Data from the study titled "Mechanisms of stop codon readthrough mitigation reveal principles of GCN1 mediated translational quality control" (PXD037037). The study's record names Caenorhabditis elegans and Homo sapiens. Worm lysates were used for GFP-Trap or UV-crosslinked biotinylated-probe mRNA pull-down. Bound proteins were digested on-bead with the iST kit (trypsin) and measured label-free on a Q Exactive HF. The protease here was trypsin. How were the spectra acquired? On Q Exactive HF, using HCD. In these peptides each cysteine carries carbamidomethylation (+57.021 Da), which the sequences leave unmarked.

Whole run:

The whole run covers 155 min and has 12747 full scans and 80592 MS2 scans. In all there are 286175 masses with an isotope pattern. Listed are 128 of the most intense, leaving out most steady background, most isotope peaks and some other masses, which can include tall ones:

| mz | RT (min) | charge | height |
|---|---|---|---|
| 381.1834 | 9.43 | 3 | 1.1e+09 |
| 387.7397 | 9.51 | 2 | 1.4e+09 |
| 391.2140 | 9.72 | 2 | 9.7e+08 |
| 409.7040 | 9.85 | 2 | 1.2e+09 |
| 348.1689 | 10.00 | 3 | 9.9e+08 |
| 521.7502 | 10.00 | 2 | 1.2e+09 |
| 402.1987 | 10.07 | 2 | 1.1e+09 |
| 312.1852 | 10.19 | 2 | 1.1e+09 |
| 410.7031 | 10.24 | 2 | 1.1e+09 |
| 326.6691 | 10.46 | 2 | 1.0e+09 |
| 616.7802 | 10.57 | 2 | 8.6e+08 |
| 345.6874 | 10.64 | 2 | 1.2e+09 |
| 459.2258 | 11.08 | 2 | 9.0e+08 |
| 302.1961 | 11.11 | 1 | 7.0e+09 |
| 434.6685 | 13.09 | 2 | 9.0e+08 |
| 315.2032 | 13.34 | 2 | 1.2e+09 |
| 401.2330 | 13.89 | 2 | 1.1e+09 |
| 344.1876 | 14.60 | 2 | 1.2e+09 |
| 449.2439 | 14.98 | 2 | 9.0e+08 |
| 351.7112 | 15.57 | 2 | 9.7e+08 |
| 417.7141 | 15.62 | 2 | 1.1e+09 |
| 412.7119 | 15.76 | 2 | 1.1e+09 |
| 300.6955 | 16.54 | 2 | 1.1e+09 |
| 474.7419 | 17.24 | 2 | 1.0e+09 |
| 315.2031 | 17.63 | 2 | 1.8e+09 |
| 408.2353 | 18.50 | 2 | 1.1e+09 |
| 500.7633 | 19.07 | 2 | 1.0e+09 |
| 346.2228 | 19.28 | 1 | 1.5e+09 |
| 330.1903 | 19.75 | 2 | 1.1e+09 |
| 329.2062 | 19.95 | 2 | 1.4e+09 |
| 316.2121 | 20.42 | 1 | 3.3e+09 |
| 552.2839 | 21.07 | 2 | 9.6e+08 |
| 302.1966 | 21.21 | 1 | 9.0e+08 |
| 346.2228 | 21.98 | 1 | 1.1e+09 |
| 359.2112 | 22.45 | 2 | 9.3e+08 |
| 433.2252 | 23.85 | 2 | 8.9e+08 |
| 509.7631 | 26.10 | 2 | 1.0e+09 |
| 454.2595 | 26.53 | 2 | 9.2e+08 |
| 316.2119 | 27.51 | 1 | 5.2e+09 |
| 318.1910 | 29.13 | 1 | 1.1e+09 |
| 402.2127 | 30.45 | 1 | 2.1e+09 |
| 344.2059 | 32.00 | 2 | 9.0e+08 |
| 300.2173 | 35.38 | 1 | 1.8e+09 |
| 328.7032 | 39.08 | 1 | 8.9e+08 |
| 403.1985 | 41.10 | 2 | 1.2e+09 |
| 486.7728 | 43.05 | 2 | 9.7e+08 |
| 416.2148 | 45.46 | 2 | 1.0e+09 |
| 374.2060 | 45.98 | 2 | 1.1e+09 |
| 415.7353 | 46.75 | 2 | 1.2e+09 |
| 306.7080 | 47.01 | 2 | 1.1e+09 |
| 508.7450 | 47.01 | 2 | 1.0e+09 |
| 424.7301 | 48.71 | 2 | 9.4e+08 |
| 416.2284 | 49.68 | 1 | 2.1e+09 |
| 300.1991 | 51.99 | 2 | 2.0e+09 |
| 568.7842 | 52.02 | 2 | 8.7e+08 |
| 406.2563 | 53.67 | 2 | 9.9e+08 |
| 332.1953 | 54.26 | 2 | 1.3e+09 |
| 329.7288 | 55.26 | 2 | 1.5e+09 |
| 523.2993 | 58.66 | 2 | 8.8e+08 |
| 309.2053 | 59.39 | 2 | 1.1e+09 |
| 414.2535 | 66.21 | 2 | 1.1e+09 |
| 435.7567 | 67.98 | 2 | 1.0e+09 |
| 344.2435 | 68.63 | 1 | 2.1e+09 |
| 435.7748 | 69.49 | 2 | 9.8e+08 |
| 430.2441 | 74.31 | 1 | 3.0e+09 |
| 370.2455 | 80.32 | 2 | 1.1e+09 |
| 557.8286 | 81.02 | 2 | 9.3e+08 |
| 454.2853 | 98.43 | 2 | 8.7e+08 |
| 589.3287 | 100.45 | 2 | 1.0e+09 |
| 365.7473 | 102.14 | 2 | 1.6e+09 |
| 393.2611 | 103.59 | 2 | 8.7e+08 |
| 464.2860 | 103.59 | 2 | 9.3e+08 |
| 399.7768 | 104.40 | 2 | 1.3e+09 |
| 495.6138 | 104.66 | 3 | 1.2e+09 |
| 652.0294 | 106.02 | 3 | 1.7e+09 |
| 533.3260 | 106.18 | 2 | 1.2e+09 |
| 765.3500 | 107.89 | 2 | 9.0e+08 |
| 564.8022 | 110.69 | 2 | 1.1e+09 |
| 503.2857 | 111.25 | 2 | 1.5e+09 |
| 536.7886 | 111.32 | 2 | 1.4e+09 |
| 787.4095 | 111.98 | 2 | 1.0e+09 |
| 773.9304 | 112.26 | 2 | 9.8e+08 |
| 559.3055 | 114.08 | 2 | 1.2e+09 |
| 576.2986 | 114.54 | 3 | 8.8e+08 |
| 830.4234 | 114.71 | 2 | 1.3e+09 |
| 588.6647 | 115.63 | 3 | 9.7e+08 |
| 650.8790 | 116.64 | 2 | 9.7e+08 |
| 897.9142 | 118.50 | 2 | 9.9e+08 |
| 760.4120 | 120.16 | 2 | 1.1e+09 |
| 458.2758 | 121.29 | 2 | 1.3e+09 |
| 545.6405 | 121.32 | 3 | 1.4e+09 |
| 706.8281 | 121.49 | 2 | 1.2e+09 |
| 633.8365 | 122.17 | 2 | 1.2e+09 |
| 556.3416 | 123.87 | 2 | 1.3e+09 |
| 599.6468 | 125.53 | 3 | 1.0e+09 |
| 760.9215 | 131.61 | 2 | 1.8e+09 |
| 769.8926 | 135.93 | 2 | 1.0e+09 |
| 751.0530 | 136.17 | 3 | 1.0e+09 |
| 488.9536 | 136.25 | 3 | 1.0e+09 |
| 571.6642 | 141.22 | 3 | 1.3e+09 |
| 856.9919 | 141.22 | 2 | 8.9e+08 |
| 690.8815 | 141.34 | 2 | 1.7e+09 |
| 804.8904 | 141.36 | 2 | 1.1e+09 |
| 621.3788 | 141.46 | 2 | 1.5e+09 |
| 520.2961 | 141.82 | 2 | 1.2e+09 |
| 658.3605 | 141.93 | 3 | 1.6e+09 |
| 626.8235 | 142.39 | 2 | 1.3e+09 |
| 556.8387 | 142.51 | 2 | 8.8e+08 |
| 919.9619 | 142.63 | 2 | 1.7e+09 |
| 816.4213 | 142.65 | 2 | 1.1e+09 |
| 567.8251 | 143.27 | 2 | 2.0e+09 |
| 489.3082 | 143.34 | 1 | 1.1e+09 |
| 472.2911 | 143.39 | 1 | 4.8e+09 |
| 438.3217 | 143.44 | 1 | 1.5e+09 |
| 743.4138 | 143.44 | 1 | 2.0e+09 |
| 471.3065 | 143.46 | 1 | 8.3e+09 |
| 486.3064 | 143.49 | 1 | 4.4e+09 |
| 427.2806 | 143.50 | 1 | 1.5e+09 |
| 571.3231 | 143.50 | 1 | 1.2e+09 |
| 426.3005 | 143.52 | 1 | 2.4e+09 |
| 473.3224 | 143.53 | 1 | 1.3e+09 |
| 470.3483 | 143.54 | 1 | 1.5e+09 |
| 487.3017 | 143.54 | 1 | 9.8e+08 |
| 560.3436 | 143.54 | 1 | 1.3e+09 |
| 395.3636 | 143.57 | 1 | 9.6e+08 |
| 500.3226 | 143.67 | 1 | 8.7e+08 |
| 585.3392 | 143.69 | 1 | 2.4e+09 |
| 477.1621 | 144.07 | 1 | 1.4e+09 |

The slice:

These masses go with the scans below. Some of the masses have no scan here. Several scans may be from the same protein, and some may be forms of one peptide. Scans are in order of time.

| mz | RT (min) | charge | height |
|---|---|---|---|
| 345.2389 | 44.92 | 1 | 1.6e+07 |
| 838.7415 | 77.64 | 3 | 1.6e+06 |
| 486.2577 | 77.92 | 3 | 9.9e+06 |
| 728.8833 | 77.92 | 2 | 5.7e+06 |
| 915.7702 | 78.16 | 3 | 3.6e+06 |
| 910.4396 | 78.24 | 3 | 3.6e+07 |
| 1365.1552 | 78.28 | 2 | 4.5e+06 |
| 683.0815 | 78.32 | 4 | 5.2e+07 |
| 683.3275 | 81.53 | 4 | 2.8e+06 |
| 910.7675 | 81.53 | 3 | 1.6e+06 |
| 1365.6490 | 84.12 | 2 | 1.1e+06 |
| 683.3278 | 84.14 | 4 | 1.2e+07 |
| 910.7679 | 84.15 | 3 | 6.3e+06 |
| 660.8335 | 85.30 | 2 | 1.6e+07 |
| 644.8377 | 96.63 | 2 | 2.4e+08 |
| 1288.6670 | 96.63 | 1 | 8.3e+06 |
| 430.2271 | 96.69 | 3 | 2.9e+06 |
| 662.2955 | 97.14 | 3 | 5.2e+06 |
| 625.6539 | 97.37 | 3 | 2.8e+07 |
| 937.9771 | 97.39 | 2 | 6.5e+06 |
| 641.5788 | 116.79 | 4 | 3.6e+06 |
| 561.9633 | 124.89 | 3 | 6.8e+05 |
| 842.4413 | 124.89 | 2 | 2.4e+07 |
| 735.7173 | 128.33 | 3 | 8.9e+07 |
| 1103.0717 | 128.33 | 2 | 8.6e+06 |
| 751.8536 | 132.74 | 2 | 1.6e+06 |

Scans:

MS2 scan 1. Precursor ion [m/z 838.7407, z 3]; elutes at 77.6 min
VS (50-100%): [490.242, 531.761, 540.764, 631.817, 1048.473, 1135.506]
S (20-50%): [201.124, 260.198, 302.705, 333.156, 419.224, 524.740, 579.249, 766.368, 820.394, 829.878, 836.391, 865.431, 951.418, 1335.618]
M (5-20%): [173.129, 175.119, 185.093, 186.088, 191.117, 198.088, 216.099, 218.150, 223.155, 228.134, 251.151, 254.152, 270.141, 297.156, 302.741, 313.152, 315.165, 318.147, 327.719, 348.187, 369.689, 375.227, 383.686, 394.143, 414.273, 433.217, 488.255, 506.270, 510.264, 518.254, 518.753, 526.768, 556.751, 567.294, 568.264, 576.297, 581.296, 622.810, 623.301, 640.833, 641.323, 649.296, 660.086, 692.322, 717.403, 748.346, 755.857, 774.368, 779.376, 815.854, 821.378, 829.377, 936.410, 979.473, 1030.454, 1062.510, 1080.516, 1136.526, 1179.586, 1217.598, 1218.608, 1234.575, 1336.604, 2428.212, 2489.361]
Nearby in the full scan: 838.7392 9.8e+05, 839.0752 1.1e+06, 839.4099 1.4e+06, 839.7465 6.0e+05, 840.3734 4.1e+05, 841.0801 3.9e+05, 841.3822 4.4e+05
Plausible peptides:
- HIGHTGYVNTVTVSPDGSLCASGGK | confident
Source protein: Small ribosomal subunit protein RACK1 (rack-1, Q21215)
Ion assignments: TV-CO internal at 173.129, SP internal at 185.093, NT-H2O internal at 198.088, TV internal at 201.124, NT internal at 216.099, a2 at 223.155, b2 at 251.151, VNT-H2O internal at 297.156, VNT internal at 315.165, y4 at 348.187, b7^2+ at 383.686, y5 at 419.224, b8^2+ at 433.217, b9^2+ at 490.242, y11^2+ at 524.740, b10-H2O^2+ at 531.761, b10^2+ at 540.764, y12^2+ at 568.264, y6 at 579.249, b11-H2O^2+ at 581.296, b12-H2O^2+ at 631.817, b7-H2O at 748.346, b7 at 766.368, y8 at 779.376, y9 at 836.391, b8 at 865.431, y10 at 951.418, b9 at 979.473, y11-H2O at 1030.454, y11 at 1048.473, b10-H2O at 1062.510, b10 at 1080.516, y12 at 1135.506, b11 at 1179.586, y13 at 1234.575, y14 at 1335.618

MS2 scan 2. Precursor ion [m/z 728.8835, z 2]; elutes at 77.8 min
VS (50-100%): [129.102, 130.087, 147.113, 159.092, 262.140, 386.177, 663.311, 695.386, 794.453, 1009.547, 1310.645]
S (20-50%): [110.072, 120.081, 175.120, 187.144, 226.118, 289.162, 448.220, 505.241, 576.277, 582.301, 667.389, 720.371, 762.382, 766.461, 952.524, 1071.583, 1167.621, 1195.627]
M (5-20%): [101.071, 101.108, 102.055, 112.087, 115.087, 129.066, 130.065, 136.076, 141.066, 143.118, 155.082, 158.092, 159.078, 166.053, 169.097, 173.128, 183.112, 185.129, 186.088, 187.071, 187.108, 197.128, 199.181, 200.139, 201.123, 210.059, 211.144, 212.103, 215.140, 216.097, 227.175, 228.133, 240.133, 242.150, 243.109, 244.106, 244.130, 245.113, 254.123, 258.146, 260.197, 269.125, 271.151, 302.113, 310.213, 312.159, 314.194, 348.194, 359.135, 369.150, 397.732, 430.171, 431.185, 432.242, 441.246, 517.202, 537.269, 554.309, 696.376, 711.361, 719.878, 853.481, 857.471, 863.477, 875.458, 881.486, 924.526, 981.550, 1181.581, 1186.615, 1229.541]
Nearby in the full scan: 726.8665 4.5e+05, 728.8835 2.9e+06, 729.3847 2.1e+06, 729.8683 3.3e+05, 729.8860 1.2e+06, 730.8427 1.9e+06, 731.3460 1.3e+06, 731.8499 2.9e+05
Plausible peptides:
- NRDPVIVSAGWDK | confident
Source protein: Small ribosomal subunit protein RACK1 (rack-1, Q21215)
Ion assignments: AG-CO internal at 101.071, Imm-K at 101.108, Imm-R-NH3 at 112.087, AG internal at 129.066, y1-H2O at 129.102, y1-NH3 at 130.087, SA-H2O internal at 141.066, y1 at 147.113, SA internal at 159.078, Imm-W at 159.092, VS-H2O internal at 169.097, VS internal at 187.108, PV internal at 197.128, SAG internal at 216.097, VSA-H2O internal at 240.133, y2-H2O at 244.130, y2-NH3 at 245.113, b2-NH3 at 254.123, VSA internal at 258.146, y2 at 262.140, b2 at 271.151, WD internal at 302.113, PVI internal at 310.213, b6^2+ at 348.194, GWD internal at 359.135, b3-NH3 at 369.150, b3 at 386.177, b7^2+ at 397.732, AGWD internal at 430.171, b8-H2O^2+ at 432.242, b8^2+ at 441.246, y3 at 448.220, y4 at 505.241, a5 at 554.309, y5 at 576.277, b5 at 582.301, y6 at 663.311, a6 at 667.389, b6 at 695.386, p-H2O^2+ at 719.878, p-NH3^2+ at 720.371, y7 at 762.382, a7 at 766.461, b7 at 794.453, b8-H2O at 863.477, y8 at 875.458, b8 at 881.486, a9 at 924.526, b9 at 952.524, a10 at 981.550, b10 at 1009.547, y10 at 1071.583, a11 at 1167.621, y11 at 1186.615, b11 at 1195.627, b12 at 1310.645

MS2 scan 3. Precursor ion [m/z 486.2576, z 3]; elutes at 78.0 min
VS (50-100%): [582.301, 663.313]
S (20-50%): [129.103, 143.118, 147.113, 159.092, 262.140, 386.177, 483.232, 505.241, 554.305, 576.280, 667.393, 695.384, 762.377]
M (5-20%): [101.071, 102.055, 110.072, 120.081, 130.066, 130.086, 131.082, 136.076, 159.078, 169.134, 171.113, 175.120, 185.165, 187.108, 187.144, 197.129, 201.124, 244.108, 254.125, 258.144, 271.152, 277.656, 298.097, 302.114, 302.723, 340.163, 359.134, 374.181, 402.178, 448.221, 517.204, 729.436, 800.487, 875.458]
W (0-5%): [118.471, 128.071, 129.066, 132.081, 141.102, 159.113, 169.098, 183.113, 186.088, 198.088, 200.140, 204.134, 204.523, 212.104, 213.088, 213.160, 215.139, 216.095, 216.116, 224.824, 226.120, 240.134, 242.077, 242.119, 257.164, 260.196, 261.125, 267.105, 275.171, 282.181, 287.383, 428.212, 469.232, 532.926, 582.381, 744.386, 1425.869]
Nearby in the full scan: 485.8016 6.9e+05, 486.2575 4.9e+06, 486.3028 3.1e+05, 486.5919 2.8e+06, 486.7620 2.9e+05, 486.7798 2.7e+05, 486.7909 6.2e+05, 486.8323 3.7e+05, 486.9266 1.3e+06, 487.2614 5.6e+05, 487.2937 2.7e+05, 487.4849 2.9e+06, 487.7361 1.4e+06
The same neutral mass as scan 2, in a different charge state and at about the same time. The peaks in common include that scan's y1, y2, y3, y4, y5, y6, y7 and y8.
Plausible peptides:
- NRDPVIVSAGWDK | confident
Source protein: Small ribosomal subunit protein RACK1 (rack-1, Q21215)
Ion assignments: AG-CO internal at 101.071, AG internal at 129.066, y1-H2O at 129.103, y1-NH3 at 130.086, SA-CO internal at 131.082, y1 at 147.113, SA internal at 159.078, Imm-W at 159.092, VS-CO internal at 159.113, VS-H2O internal at 169.098, PV-CO internal at 169.134, VI-CO internal at 185.165, VS internal at 187.108, PV internal at 197.129, DP internal at 213.088, VI internal at 213.160, VSA-H2O internal at 240.134, b4^2+ at 242.119, GW internal at 244.108, b2-NH3 at 254.125, VSA internal at 258.144, y2 at 262.140, b2 at 271.152, WD internal at 302.114, GWD internal at 359.134, b3 at 386.177, SAGW internal at 402.178, y3 at 448.221, b4 at 483.232, y4 at 505.241, a5 at 554.305, y5 at 576.280, b5 at 582.301, y6 at 663.313, a6 at 667.393, b6 at 695.384, y7 at 762.377, y8 at 875.458

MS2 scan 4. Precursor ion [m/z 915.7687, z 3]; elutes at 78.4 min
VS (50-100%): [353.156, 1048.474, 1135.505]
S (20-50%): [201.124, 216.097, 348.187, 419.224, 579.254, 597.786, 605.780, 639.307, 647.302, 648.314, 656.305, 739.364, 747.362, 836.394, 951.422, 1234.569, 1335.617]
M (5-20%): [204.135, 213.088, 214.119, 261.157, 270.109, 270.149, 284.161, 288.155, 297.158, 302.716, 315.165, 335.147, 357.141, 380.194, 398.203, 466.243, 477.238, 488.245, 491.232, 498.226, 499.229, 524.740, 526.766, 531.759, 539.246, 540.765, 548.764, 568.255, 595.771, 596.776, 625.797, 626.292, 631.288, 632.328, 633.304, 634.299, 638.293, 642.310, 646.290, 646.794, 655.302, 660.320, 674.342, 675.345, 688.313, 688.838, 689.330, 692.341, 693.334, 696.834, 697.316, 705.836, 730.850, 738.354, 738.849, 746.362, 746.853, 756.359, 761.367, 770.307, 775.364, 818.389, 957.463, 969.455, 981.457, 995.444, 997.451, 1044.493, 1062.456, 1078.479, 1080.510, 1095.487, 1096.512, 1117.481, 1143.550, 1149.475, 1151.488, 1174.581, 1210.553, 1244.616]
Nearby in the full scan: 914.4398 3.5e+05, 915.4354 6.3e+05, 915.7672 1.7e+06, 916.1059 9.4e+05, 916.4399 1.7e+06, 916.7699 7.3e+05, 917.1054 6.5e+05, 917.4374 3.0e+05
Plausible peptides: unknown

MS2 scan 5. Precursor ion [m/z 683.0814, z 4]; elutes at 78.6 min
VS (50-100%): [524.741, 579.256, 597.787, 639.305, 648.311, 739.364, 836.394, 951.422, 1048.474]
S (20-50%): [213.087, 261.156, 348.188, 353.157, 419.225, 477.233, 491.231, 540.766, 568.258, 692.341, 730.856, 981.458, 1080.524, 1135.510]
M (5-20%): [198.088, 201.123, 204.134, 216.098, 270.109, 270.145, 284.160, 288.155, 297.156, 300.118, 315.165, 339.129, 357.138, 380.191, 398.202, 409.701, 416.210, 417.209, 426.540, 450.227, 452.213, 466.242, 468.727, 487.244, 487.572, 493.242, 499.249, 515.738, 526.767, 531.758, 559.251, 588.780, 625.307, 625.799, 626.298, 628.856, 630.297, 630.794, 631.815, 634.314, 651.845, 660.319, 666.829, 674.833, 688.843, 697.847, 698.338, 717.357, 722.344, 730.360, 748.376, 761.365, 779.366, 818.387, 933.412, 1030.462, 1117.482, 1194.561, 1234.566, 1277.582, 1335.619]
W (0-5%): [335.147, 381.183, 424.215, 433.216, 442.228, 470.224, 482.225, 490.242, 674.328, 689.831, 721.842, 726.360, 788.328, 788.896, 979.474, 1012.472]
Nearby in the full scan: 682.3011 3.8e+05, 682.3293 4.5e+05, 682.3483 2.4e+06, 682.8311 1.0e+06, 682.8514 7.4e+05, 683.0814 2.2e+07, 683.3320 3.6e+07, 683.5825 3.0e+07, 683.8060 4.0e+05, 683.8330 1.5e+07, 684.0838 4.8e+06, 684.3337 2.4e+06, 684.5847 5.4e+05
Against scan 1, the neutral mass is about 215.10 Da heavier. Recurring here: that scan's y9, y10, y11, y11^2+, y12, y12^2+, y13 and y14. Shifted by that mass, divided by the ion's charge: scan 1's b2 to 466.242 (b4 here), b7 to 981.458 (b9 here), b7^2+ to 491.231 (b9^2+ here), b8 to 1080.524 (b10 here), b8^2+ to 540.766 (b10^2+ here).
Plausible peptides:
- TNHIGHTGYVNTVTVSPDGSLCASGGK | confident
Source protein: Small ribosomal subunit protein RACK1 (rack-1, Q21215)
Ion assignments: b2-H2O at 198.088, TV internal at 201.123, y2 at 204.134, PD internal at 213.087, b2 at 216.098, y3 at 261.156, PDG internal at 270.109, TVS-H2O internal at 270.145, VSP internal at 284.160, TVS internal at 288.155, VNT-H2O internal at 297.156, SPD internal at 300.118, VNT internal at 315.165, b3-H2O at 335.147, y4 at 348.188, b3 at 353.157, SPDG internal at 357.138, b8^2+ at 409.701, y5 at 419.225, b4 at 466.242, PDGSL internal at 470.224, b9-H2O^2+ at 482.225, b9^2+ at 491.231, b14^3+ at 499.249, y11-H2O^2+ at 515.738, y11^2+ at 524.741, b10-H2O^2+ at 531.758, b10^2+ at 540.766, y12-H2O^2+ at 559.251, y12^2+ at 568.258, y6 at 579.256, b11-H2O^2+ at 588.780, b11^2+ at 597.787, b12-H2O^2+ at 639.305, b12^2+ at 648.311, b6 at 660.319, y7-H2O at 674.328, b13-H2O^2+ at 688.843, y7 at 692.341, b13^2+ at 697.847, b14-H2O^2+ at 739.364, b14^2+ at 748.376, b7 at 761.365, y8 at 779.366, b15-H2O^2+ at 788.896, b8 at 818.387, y9 at 836.394, y10-H2O at 933.412, y10 at 951.422, b9 at 981.458, y11-H2O at 1030.462, y11 at 1048.474, b10 at 1080.524, y12 at 1135.510, b11 at 1194.561, y13 at 1234.566, y14 at 1335.619

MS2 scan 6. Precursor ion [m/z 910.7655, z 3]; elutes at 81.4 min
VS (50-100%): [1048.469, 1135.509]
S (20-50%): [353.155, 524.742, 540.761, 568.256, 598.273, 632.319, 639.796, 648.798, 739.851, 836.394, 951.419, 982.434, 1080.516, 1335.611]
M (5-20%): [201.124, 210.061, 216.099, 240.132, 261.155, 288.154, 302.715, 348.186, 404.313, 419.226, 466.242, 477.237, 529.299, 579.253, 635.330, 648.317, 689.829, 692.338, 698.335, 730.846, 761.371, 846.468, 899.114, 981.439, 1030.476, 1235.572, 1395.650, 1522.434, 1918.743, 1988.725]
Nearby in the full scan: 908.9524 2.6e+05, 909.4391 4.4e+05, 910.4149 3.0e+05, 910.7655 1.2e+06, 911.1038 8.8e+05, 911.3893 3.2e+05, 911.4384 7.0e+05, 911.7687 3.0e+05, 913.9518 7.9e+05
Against scan 5, the neutral mass is about 0.98 Da heavier. The peaks in common include scan 5's y7, y9, y10, y11, y11^2+, y12, y12^2+ and y14. Moved by the same mass, divided by the ion's charge: scan 5's b11^2+ to 598.273, b12^2+ to 648.798, b13^2+ to 698.335.
Plausible peptides:
- TNHIGHTGYVN(+0.98)TVTVSPDGSLCASGGK | confident
Source protein: Small ribosomal subunit protein RACK1 (rack-1, Q21215)
Ion assignments: TV internal at 201.124, b2 at 216.099, y3 at 261.155, TVS internal at 288.154, y4 at 348.186, b3 at 353.155, y5 at 419.226, b4 at 466.242, y11^2+ at 524.742, b10^2+ at 540.761, y12^2+ at 568.256, y6 at 579.253, b11^2+ at 598.273, b12-H2O^2+ at 639.796, b12^2+ at 648.798, b13-NH3^2+ at 689.829, y7 at 692.338, b13^2+ at 698.335, b14-H2O^2+ at 739.851, b7 at 761.371, y9 at 836.394, y10 at 951.419, b9 at 981.439, y11-H2O at 1030.476, y11 at 1048.469, b10 at 1080.516, y12 at 1135.509, b24^2+ at 1235.572, y14 at 1335.611, b13 at 1395.650

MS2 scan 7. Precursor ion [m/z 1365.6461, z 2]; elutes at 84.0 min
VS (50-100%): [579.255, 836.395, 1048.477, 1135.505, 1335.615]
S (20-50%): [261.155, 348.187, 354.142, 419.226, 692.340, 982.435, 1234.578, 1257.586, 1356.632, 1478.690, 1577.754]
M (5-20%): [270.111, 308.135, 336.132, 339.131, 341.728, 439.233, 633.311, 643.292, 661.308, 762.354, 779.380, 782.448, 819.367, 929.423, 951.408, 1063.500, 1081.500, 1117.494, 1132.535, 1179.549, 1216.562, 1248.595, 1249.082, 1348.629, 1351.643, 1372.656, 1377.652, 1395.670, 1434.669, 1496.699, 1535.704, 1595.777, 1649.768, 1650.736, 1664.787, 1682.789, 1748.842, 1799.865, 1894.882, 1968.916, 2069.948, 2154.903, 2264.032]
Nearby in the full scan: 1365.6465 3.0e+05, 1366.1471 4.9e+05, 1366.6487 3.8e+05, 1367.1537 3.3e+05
The same neutral mass as scan 6, in a different charge state, but 3 min later. A modification may sit on another residue here, which would move the fragments between the two sites. The peaks in common include that scan's y5, y6, y7, y9, y10, y11, y12 and y14.
Plausible peptides:
- TN(+0.98)HIGHTGYVNTVTVSPDGSLCASGGK | fairly confident
Source protein: Small ribosomal subunit protein RACK1 (rack-1, Q21215)
Ion assignments: y3 at 261.155, b3-H2O at 336.132, y4 at 348.187, b3 at 354.142, y5 at 419.226, y6 at 579.255, a6 at 633.311, b6-H2O at 643.292, b6 at 661.308, y7 at 692.340, b7 at 762.354, y8 at 779.380, b8 at 819.367, y9 at 836.395, y10 at 951.408, b9 at 982.435, y11 at 1048.477, b10-H2O at 1063.500, b10 at 1081.500, y12-H2O at 1117.494, y23^2+ at 1132.535, y12 at 1135.505, y13-H2O at 1216.562, y13 at 1234.578, y25-H2O^2+ at 1248.595, y25-NH3^2+ at 1249.082, y25^2+ at 1257.586, y14 at 1335.615, p-H2O^2+ at 1356.632, b13-H2O at 1377.652, b13 at 1395.670, y15 at 1434.669, b14-H2O at 1478.690, b14 at 1496.699, b15-H2O at 1577.754, b15 at 1595.777, y17 at 1649.768, b16-H2O at 1664.787, b16 at 1682.789, y18 at 1748.842, b18 at 1894.882, y20 at 1968.916, y21 at 2069.948, y23 at 2264.032

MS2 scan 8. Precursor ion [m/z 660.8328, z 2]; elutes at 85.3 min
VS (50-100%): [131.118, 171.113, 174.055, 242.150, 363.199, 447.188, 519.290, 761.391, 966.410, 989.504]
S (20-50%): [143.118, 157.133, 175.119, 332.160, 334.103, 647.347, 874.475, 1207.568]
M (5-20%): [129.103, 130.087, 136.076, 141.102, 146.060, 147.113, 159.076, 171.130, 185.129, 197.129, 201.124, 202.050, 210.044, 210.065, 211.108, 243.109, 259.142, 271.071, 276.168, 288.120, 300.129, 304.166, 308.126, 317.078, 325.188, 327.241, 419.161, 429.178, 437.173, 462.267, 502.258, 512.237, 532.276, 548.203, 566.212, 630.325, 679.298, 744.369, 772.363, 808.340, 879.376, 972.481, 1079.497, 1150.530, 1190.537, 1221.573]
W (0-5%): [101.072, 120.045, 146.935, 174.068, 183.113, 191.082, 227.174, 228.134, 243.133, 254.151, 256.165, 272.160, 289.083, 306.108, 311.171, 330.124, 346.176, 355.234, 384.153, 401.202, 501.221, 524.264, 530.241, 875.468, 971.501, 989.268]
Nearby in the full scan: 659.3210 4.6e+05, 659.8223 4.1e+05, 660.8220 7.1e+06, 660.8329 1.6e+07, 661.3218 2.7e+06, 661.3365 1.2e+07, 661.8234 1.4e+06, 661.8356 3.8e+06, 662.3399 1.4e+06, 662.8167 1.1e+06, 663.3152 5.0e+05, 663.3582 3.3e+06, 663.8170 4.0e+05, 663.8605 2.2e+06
Plausible peptides:
- LW(+31.99)DLNQGVSTR | fairly confident
Source protein: Small ribosomal subunit protein RACK1 (rack-1, Q21215)
Ion assignments: Imm-Q at 101.072, y1 at 175.119, LN internal at 228.134, NQ internal at 243.109, y2-NH3 at 259.142, y2 at 276.168, NQG internal at 300.129, a2 at 304.166, W(+31.99)D-CO internal at 306.108, b2 at 332.160, W(+31.99)D internal at 334.103, y3-NH3 at 346.176, y3 at 363.199, b3-H2O at 429.178, b3 at 447.188, y4 at 462.267, y5-NH3 at 502.258, y5 at 519.290, y6-NH3 at 630.325, y6 at 647.347, y7-NH3 at 744.369, y7 at 761.391, y8 at 874.475, y9-H2O at 971.501, y9-NH3 at 972.481, y9 at 989.504, y10-NH3 at 1190.537, y10 at 1207.568

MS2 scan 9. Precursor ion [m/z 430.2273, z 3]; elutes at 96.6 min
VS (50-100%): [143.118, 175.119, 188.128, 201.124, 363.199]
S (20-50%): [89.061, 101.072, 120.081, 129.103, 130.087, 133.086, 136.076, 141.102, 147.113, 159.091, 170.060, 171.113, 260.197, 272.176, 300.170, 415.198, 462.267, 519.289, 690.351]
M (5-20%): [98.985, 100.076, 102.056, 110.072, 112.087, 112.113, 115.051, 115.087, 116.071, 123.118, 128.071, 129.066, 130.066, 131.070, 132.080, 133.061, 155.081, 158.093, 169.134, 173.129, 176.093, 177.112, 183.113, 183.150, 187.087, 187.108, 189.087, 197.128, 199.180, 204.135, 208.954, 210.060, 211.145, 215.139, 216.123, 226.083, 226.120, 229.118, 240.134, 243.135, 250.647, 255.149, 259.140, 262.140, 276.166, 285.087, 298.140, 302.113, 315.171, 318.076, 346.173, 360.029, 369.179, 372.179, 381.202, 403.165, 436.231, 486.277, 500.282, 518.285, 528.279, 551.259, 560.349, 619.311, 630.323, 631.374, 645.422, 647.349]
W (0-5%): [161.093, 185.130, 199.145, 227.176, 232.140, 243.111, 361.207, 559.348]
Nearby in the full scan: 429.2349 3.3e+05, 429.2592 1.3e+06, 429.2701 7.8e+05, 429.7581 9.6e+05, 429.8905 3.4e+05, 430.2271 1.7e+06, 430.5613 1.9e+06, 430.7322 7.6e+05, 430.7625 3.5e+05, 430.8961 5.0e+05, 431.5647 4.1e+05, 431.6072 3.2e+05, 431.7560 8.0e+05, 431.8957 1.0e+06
Against scan 8, this peptide measures about 31.99 Da lighter. The peaks in common include scan 8's y1, y2, y3, y4, y5 and y6. Moved by the same mass: that scan's b2 to 300.170, b3 to 415.198.
Plausible peptides:
- LWDLNQGVSTR | confident
Source protein: Small ribosomal subunit protein RACK1 (rack-1, Q21215)
Ion assignments: Imm-Q at 101.072, Imm-R-NH3 at 112.087, y1-NH3 at 158.093, Imm-W at 159.091, y1 at 175.119, y2-NH3 at 259.140, a2 at 272.176, y2 at 276.166, b2 at 300.170, y6-H2O^2+ at 315.171, y3-NH3 at 346.173, y3 at 363.199, y7^2+ at 381.202, b3 at 415.198, y4 at 462.267, y5 at 519.289, b4 at 528.279, y6-NH3 at 630.323, y6 at 647.349

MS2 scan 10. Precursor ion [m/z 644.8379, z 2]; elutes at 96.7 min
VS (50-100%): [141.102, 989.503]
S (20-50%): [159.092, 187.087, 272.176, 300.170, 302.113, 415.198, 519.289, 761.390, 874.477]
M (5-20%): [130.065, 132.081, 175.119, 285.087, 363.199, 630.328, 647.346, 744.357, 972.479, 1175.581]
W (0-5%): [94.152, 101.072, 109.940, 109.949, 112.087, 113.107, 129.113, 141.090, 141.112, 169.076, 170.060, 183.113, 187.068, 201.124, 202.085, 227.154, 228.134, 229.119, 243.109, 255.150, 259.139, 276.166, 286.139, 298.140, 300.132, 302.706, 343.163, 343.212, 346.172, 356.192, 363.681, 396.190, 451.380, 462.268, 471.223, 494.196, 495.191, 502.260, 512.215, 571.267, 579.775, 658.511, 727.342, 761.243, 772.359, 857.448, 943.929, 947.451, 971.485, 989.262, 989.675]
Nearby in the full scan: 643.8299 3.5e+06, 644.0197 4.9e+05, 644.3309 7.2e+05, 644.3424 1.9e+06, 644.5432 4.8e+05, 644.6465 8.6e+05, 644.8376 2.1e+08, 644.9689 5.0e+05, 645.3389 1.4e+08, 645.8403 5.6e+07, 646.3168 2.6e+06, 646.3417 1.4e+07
The same neutral mass as scan 9, in a different charge state and at about the same time. Recurring here: that scan's b2, b3, y1, y2, y3, y4, y5 and y6.
Plausible peptides:
- LWDLNQGVSTR | confident
Source protein: Small ribosomal subunit protein RACK1 (rack-1, Q21215)
Ion assignments: Imm-Q at 101.072, Imm-R-NH3 at 112.087, Imm-R at 129.113, Imm-W at 159.092, y1 at 175.119, DL-CO internal at 201.124, LN internal at 228.134, DL internal at 229.119, NQ internal at 243.109, y2-NH3 at 259.139, a2 at 272.176, y2 at 276.166, NQG internal at 300.132, b2 at 300.170, WD internal at 302.113, DLN internal at 343.163, y3-NH3 at 346.172, LNQ internal at 356.192, y3 at 363.199, b3 at 415.198, y4 at 462.268, DLNQ internal at 471.223, y5-NH3 at 502.260, y5 at 519.289, y10-NH3^2+ at 579.775, y6 at 647.346, y7-NH3 at 744.357, y7 at 761.390, y8-NH3 at 857.448, y8 at 874.477, y9-H2O at 971.485, y9-NH3 at 972.479, y9 at 989.503, y10 at 1175.581

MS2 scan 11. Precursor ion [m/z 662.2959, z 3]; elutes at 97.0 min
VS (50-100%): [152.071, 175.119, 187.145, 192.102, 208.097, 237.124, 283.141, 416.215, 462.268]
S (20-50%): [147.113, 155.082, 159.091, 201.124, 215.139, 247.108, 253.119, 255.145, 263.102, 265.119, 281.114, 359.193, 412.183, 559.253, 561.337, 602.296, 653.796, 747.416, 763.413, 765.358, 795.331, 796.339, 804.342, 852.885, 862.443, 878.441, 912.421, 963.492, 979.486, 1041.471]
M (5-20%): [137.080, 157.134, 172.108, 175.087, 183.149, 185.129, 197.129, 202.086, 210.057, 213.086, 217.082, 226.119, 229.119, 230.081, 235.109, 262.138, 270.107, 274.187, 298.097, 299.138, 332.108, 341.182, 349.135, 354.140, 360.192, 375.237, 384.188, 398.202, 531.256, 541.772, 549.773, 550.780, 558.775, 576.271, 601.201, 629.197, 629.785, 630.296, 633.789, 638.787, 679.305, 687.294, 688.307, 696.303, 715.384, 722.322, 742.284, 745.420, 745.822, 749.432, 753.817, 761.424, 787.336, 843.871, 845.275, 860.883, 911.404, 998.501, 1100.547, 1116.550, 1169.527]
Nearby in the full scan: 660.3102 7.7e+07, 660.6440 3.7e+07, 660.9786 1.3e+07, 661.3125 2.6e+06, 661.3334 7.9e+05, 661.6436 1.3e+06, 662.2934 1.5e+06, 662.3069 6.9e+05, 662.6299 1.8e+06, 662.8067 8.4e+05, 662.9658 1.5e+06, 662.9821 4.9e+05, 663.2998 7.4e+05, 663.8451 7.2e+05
Plausible peptides:
- YTITDDCHTDW(+15.99)VSTVR | tentative
- YTITDDCH(+15.99)TDWVSTVR | doubtful
Same sequence; the site is what is uncertain.
Source protein: Small ribosomal subunit protein RACK1 (rack-1, Q21215), if the peptide is right
Ion assignments for the first candidate: Imm-W at 159.091, y1 at 175.119, a2 at 237.124, b2-H2O at 247.108, b2 at 265.119, y2 at 274.187, TDD internal at 332.108, HTD internal at 354.140, b3-H2O at 360.192, y3 at 375.237, y4 at 462.268, y9-H2O^2+ at 549.773, y9^2+ at 558.775, y5 at 561.337, b5-H2O at 576.271, y10-H2O^2+ at 629.785, y10^2+ at 638.787, y11-H2O^2+ at 687.294, y11^2+ at 696.303, y12^2+ at 753.817, y6 at 763.413, y13-H2O^2+ at 795.331, y13^2+ at 804.342, y14^2+ at 860.883, y7 at 878.441, y15^2+ at 911.404, y8 at 979.486, y9 at 1116.550

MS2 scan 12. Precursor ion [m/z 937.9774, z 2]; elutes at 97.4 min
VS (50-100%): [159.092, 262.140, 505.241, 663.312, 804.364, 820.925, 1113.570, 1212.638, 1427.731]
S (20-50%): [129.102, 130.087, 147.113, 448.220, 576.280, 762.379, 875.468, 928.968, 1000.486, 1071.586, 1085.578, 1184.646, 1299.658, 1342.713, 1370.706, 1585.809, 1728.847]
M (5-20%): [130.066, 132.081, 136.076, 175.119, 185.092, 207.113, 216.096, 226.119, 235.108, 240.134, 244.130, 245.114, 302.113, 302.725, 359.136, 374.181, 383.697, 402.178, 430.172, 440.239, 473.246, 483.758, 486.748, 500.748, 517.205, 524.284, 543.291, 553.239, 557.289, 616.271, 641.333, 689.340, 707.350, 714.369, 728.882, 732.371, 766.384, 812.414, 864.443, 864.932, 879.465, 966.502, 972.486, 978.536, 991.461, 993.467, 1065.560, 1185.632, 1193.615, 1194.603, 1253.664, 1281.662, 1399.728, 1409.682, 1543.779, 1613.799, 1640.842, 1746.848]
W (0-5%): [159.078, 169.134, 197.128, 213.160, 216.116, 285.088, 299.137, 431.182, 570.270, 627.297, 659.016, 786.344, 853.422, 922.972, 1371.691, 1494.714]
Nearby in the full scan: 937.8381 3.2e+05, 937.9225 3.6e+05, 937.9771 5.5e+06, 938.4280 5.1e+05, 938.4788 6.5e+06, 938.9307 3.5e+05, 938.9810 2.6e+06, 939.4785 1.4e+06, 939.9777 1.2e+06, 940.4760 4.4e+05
Against scan 2, this peptide measures about 418.19 Da heavier. Shared peaks include scan 2's y2, y3, y4, y5, y6, y7, y8 and y10. Shifted by that mass, divided by the ion's charge: scan 2's b2 to 689.340 (b6 here), b3 to 804.364 (b7 here), b5 to 1000.486 (b9 here), b6 to 1113.570 (b10 here), b6^2+ to 557.289 (b10^2+ here).
Plausible peptides:
- FSPSNRDPVIVSAGWDK | confident
Source protein: Small ribosomal subunit protein RACK1 (rack-1, Q21215)
Ion assignments: y1-H2O at 129.102, y1-NH3 at 130.087, y1 at 147.113, SA internal at 159.078, Imm-W at 159.092, PV-CO internal at 169.134, SP internal at 185.092, PV internal at 197.128, a2 at 207.113, VI internal at 213.160, b2 at 235.108, y2-H2O at 244.130, y2-NH3 at 245.114, y2 at 262.140, PSN internal at 299.137, WD internal at 302.113, GWD internal at 359.136, SAGW internal at 402.178, AGWD internal at 430.172, y3 at 448.220, b9^2+ at 500.748, y4 at 505.241, b10^2+ at 557.289, y5 at 576.280, b12-H2O^2+ at 641.333, y6 at 663.312, b6 at 689.340, b14^2+ at 714.369, y13^2+ at 728.882, y7 at 762.379, b7 at 804.364, y15-NH3^2+ at 812.414, y15^2+ at 820.925, y16^2+ at 864.443, y8 at 875.468, p-H2O^2+ at 928.968, a9 at 972.486, b9 at 1000.486, y10 at 1071.586, a10 at 1085.578, b10 at 1113.570, a11 at 1184.646, b11 at 1212.638, b12-H2O at 1281.662, y12 at 1342.713, b13 at 1370.706, a14 at 1399.728, b14 at 1427.731, y14 at 1543.779, a15 at 1585.809, b15 at 1613.799, y15 at 1640.842, b16 at 1728.847

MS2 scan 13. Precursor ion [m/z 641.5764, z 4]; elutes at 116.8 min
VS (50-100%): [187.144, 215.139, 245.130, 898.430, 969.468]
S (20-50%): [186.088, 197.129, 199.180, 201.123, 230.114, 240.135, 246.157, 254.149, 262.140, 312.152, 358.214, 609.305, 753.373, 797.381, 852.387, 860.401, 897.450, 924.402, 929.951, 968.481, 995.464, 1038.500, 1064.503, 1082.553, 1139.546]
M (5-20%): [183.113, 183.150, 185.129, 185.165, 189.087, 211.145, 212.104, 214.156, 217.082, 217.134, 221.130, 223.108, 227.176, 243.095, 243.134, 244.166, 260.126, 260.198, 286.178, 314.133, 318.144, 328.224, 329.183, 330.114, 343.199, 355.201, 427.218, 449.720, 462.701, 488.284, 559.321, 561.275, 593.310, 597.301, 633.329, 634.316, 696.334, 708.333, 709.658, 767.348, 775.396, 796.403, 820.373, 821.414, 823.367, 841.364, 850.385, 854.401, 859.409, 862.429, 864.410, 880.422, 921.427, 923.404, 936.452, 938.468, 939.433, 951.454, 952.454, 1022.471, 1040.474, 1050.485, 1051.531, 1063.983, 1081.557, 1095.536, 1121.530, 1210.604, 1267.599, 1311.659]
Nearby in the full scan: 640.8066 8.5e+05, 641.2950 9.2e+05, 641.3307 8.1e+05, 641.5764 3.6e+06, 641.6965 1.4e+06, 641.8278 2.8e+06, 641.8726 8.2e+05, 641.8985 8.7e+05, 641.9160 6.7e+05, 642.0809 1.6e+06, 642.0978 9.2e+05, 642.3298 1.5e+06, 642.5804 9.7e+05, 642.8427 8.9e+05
Plausible peptides:
- LTGTLEGHTGWVTQIATYTRN(+0.98)DK | leaning
- LTGTLEGHTGWVTQIATYTR(+0.98)NDK | doubtful
Same sequence; the site is what is uncertain.
Source protein: Small ribosomal subunit protein RACK1 (rack-1, Q21215)
Ion assignments for the first candidate: a2 at 187.144, y3^2+ at 189.087, b2-H2O at 197.129, b2 at 215.139, a3 at 244.166, b3-H2O at 254.149, TGT internal at 260.126, y2 at 262.140, IAT internal at 286.178, VTQ internal at 329.183, TQI internal at 343.199, b4-H2O at 355.201, y7^2+ at 449.720, y10-NH3^2+ at 597.301, y5 at 634.316, y6 at 797.381, y7-H2O at 880.422, y7 at 898.430, y8-H2O at 951.454, y8-H2O 13C at 952.454, y8 at 969.468, y9 at 1082.553, y10 at 1210.604, y11 at 1311.659

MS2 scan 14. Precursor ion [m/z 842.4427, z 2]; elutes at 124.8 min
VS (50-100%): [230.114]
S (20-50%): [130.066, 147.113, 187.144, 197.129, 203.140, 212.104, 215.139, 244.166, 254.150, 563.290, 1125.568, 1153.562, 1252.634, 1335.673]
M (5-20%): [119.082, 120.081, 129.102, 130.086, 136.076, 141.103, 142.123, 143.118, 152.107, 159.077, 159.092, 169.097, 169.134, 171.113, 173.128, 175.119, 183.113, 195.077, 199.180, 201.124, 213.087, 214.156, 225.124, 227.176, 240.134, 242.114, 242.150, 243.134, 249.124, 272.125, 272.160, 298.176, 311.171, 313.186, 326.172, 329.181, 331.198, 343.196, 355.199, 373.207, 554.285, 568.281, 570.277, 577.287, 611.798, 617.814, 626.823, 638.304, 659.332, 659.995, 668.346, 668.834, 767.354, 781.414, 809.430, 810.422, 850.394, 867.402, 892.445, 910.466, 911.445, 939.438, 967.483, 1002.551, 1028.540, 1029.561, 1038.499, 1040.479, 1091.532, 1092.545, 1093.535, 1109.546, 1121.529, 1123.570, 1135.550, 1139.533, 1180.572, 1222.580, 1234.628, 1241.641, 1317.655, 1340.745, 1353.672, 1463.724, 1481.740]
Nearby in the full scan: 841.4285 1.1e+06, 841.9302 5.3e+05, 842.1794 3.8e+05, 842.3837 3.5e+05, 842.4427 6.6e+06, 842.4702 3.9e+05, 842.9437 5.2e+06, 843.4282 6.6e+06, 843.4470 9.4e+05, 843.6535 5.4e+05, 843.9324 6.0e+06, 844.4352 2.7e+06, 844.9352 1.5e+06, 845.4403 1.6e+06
Plausible peptides:
- LTGTLEGHTGWVTQIA | confident
Source protein: Small ribosomal subunit protein RACK1 (rack-1, Q21215)
Ion assignments: Imm-W at 159.092, a2 at 187.144, b2-H2O at 197.129, y2 at 203.140, b2 at 215.139, a3 at 244.166, b3-H2O at 254.150, b3 at 272.160, VTQ-H2O internal at 311.171, y3-H2O at 313.186, VTQ internal at 329.181, y3 at 331.198, TQI internal at 343.196, b4-H2O at 355.199, b4 at 373.207, b11-H2O^2+ at 568.281, b11^2+ at 577.287, b12-H2O^2+ at 617.814, b12^2+ at 626.823, b13-H2O^2+ at 668.346, b9-H2O at 892.445, b9 at 910.466, b10 at 967.483, a11 at 1125.568, b11-H2O at 1135.550, b11 at 1153.562, y11-H2O at 1180.572, b12-H2O at 1234.628, b12 at 1252.634, b13-H2O at 1335.673, b13 at 1353.672, b14-H2O at 1463.724, b14 at 1481.740

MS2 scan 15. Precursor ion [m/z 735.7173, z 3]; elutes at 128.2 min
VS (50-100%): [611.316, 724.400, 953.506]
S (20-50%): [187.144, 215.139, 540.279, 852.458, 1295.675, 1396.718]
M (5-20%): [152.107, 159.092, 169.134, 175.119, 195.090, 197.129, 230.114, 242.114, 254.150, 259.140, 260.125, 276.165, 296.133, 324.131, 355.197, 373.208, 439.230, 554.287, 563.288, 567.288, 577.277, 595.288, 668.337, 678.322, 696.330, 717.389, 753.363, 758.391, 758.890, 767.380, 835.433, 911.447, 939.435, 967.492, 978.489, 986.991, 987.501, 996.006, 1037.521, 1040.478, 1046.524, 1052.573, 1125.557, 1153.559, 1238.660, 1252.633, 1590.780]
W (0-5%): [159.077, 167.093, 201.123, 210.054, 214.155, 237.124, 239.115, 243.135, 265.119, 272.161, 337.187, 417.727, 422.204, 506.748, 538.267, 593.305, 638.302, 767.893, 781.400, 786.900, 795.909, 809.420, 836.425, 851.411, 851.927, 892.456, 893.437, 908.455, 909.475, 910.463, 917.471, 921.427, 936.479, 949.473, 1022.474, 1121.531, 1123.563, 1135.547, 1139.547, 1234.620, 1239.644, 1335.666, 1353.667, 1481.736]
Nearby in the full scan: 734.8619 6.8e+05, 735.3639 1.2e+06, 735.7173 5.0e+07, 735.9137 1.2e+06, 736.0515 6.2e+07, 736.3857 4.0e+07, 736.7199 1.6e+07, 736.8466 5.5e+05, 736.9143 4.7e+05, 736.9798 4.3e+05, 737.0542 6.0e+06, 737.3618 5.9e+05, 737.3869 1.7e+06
Against scan 14, this peptide measures about 521.26 Da heavier. The peaks in common include that scan's b3, b4, b9, b10, b11, b12, b13 and b14. Moved by the same mass: that scan's y2 to 724.400 (y6 here), y3 to 852.458 (y7 here).
Plausible peptides:
- LTGTLEGHTGWVTQIATYTR | confident
Source protein: Small ribosomal subunit protein RACK1 (rack-1, Q21215)
Ion assignments: TG internal at 159.077, Imm-W at 159.092, y1 at 175.119, a2 at 187.144, b2-H2O at 197.129, VT internal at 201.123, b2 at 215.139, TQ internal at 230.114, TY-CO internal at 237.124, HT internal at 239.115, TGT-H2O internal at 242.114, LE internal at 243.135, b3-H2O at 254.150, y2-NH3 at 259.140, TGT internal at 260.125, TY internal at 265.119, b3 at 272.161, y2 at 276.165, GHT internal at 296.133, EGH internal at 324.131, b4-H2O at 355.197, b4 at 373.208, y7-H2O^2+ at 417.727, y3-NH3 at 422.204, y3 at 439.230, y4 at 540.279, y5-H2O at 593.305, y5 at 611.316, b13-H2O^2+ at 668.337, y6 at 724.400, y13-H2O^2+ at 758.391, y13-NH3^2+ at 758.890, y14-H2O^2+ at 786.900, y14^2+ at 795.909, b8 at 809.420, y7-NH3 at 835.433, y15-H2O^2+ at 851.411, y7 at 852.458, b9-H2O at 892.456, y16-NH3^2+ at 908.455, b9 at 910.463, y8-NH3 at 936.479, b10-H2O at 949.473, y8 at 953.506, b10 at 967.492, y18-H2O^2+ at 986.991, y18-NH3^2+ at 987.501, y18^2+ at 996.006, y19-H2O^2+ at 1037.521, y19^2+ at 1046.524, y9 at 1052.573, b11-H2O at 1135.547, b11 at 1153.559, b12-H2O at 1234.620, y10 at 1238.660, b12 at 1252.633, y11 at 1295.675, b13-H2O at 1335.666, b13 at 1353.667, y12 at 1396.718, b14 at 1481.736

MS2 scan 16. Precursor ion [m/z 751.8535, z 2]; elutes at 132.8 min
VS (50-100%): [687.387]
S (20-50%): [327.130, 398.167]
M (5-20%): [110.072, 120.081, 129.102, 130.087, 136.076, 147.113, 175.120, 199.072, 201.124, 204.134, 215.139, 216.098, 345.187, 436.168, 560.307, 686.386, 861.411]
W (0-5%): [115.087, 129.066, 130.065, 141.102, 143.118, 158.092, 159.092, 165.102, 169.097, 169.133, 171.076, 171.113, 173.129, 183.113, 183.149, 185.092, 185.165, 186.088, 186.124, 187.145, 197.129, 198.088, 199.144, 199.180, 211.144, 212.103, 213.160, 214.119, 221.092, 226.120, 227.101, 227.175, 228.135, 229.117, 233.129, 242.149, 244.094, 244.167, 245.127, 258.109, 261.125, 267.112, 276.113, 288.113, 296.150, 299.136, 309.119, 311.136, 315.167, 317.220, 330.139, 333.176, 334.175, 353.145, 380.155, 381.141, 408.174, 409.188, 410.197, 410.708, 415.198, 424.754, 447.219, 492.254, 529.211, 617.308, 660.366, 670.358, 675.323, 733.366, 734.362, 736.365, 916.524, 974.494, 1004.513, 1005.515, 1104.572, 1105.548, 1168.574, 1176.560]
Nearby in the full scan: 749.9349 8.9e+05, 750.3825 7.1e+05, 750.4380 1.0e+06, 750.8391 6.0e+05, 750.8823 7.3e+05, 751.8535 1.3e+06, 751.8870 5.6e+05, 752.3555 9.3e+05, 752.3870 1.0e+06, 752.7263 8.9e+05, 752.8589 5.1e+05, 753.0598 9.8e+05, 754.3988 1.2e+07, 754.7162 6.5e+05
Plausible peptides:
- (+26.02)-DGQAMLWDLNEGK | leaning
Source protein: Small ribosomal subunit protein RACK1 (rack-1, Q21215) (or a close relative), if the peptide is right
Ion assignments: y1-H2O at 129.102, y1-NH3 at 130.087, y1 at 147.113, Imm-W at 159.092, a2 at 171.076, y2-H2O at 186.124, b2 at 199.072, y2 at 204.134, a3 at 299.136, b3-H2O at 309.119, y3-H2O at 315.167, b3 at 327.130, y3 at 333.176, b4-H2O at 380.155, b4-NH3 at 381.141, b4 at 398.167, LWD internal at 415.198, y4 at 447.219, b5 at 529.211, y5 at 560.307, y6 at 675.323, y7 at 861.411, y8 at 974.494, y10 at 1176.560

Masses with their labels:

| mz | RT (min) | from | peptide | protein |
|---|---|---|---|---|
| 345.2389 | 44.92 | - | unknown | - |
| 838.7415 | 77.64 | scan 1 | HIGHTGYVNTVTVSPDGSLCASGGK | rack-1 |
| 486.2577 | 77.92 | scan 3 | NRDPVIVSAGWDK | rack-1 |
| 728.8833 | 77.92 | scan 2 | NRDPVIVSAGWDK | rack-1 |
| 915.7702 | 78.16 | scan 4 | unknown | - |
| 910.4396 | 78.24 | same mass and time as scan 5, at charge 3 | TNHIGHTGYVNTVTVSPDGSLCASGGK | rack-1 |
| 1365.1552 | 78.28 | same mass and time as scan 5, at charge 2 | TNHIGHTGYVNTVTVSPDGSLCASGGK | rack-1 |
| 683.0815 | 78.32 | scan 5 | TNHIGHTGYVNTVTVSPDGSLCASGGK | rack-1 |
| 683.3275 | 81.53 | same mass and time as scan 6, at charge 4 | TNHIGHTGYVN(+0.98)TVTVSPDGSLCASGGK | rack-1 |
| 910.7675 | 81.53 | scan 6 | TNHIGHTGYVN(+0.98)TVTVSPDGSLCASGGK | rack-1 |
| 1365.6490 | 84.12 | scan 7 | TN(+0.98)HIGHTGYVNTVTVSPDGSLCASGGK | rack-1 |
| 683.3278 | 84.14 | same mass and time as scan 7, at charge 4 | TN(+0.98)HIGHTGYVNTVTVSPDGSLCASGGK | rack-1 |
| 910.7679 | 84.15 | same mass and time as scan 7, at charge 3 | TN(+0.98)HIGHTGYVNTVTVSPDGSLCASGGK | rack-1 |
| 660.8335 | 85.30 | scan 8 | LW(+31.99)DLNQGVSTR | rack-1 |
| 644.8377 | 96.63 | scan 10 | LWDLNQGVSTR | rack-1 |
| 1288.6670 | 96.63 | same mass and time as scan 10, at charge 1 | LWDLNQGVSTR | rack-1 |
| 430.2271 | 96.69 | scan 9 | LWDLNQGVSTR | rack-1 |
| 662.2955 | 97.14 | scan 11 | YTITDDCHTDW(+15.99)VSTVR (uncertain) | rack-1, if the peptide is right |
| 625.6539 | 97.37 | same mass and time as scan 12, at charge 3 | FSPSNRDPVIVSAGWDK | rack-1 |
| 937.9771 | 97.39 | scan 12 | FSPSNRDPVIVSAGWDK | rack-1 |
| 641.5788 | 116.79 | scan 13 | LTGTLEGHTGWVTQIATYTRN(+0.98)DK (site uncertain) | rack-1 |
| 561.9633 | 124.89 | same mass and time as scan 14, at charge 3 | LTGTLEGHTGWVTQIA | rack-1 |
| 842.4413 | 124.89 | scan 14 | LTGTLEGHTGWVTQIA | rack-1 |
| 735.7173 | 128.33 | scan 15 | LTGTLEGHTGWVTQIATYTR | rack-1 |
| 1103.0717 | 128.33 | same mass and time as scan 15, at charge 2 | LTGTLEGHTGWVTQIATYTR | rack-1 |
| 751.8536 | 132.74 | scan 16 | (+26.02)-DGQAMLWDLNEGK (uncertain) | rack-1 (or a close relative), if the peptide is right |

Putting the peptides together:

- Scans 1, 2, 3, 5, 6, 7, 8, 9, 10, 12, 13, 14 and 15: 8 peptides of Small ribosomal subunit protein RACK1 (rack-1, Q21215). These scans cover residues 8-30, 95-105, 162-178 and 192-218 of its 325 residues. Scans 11 and 16 may belong here too.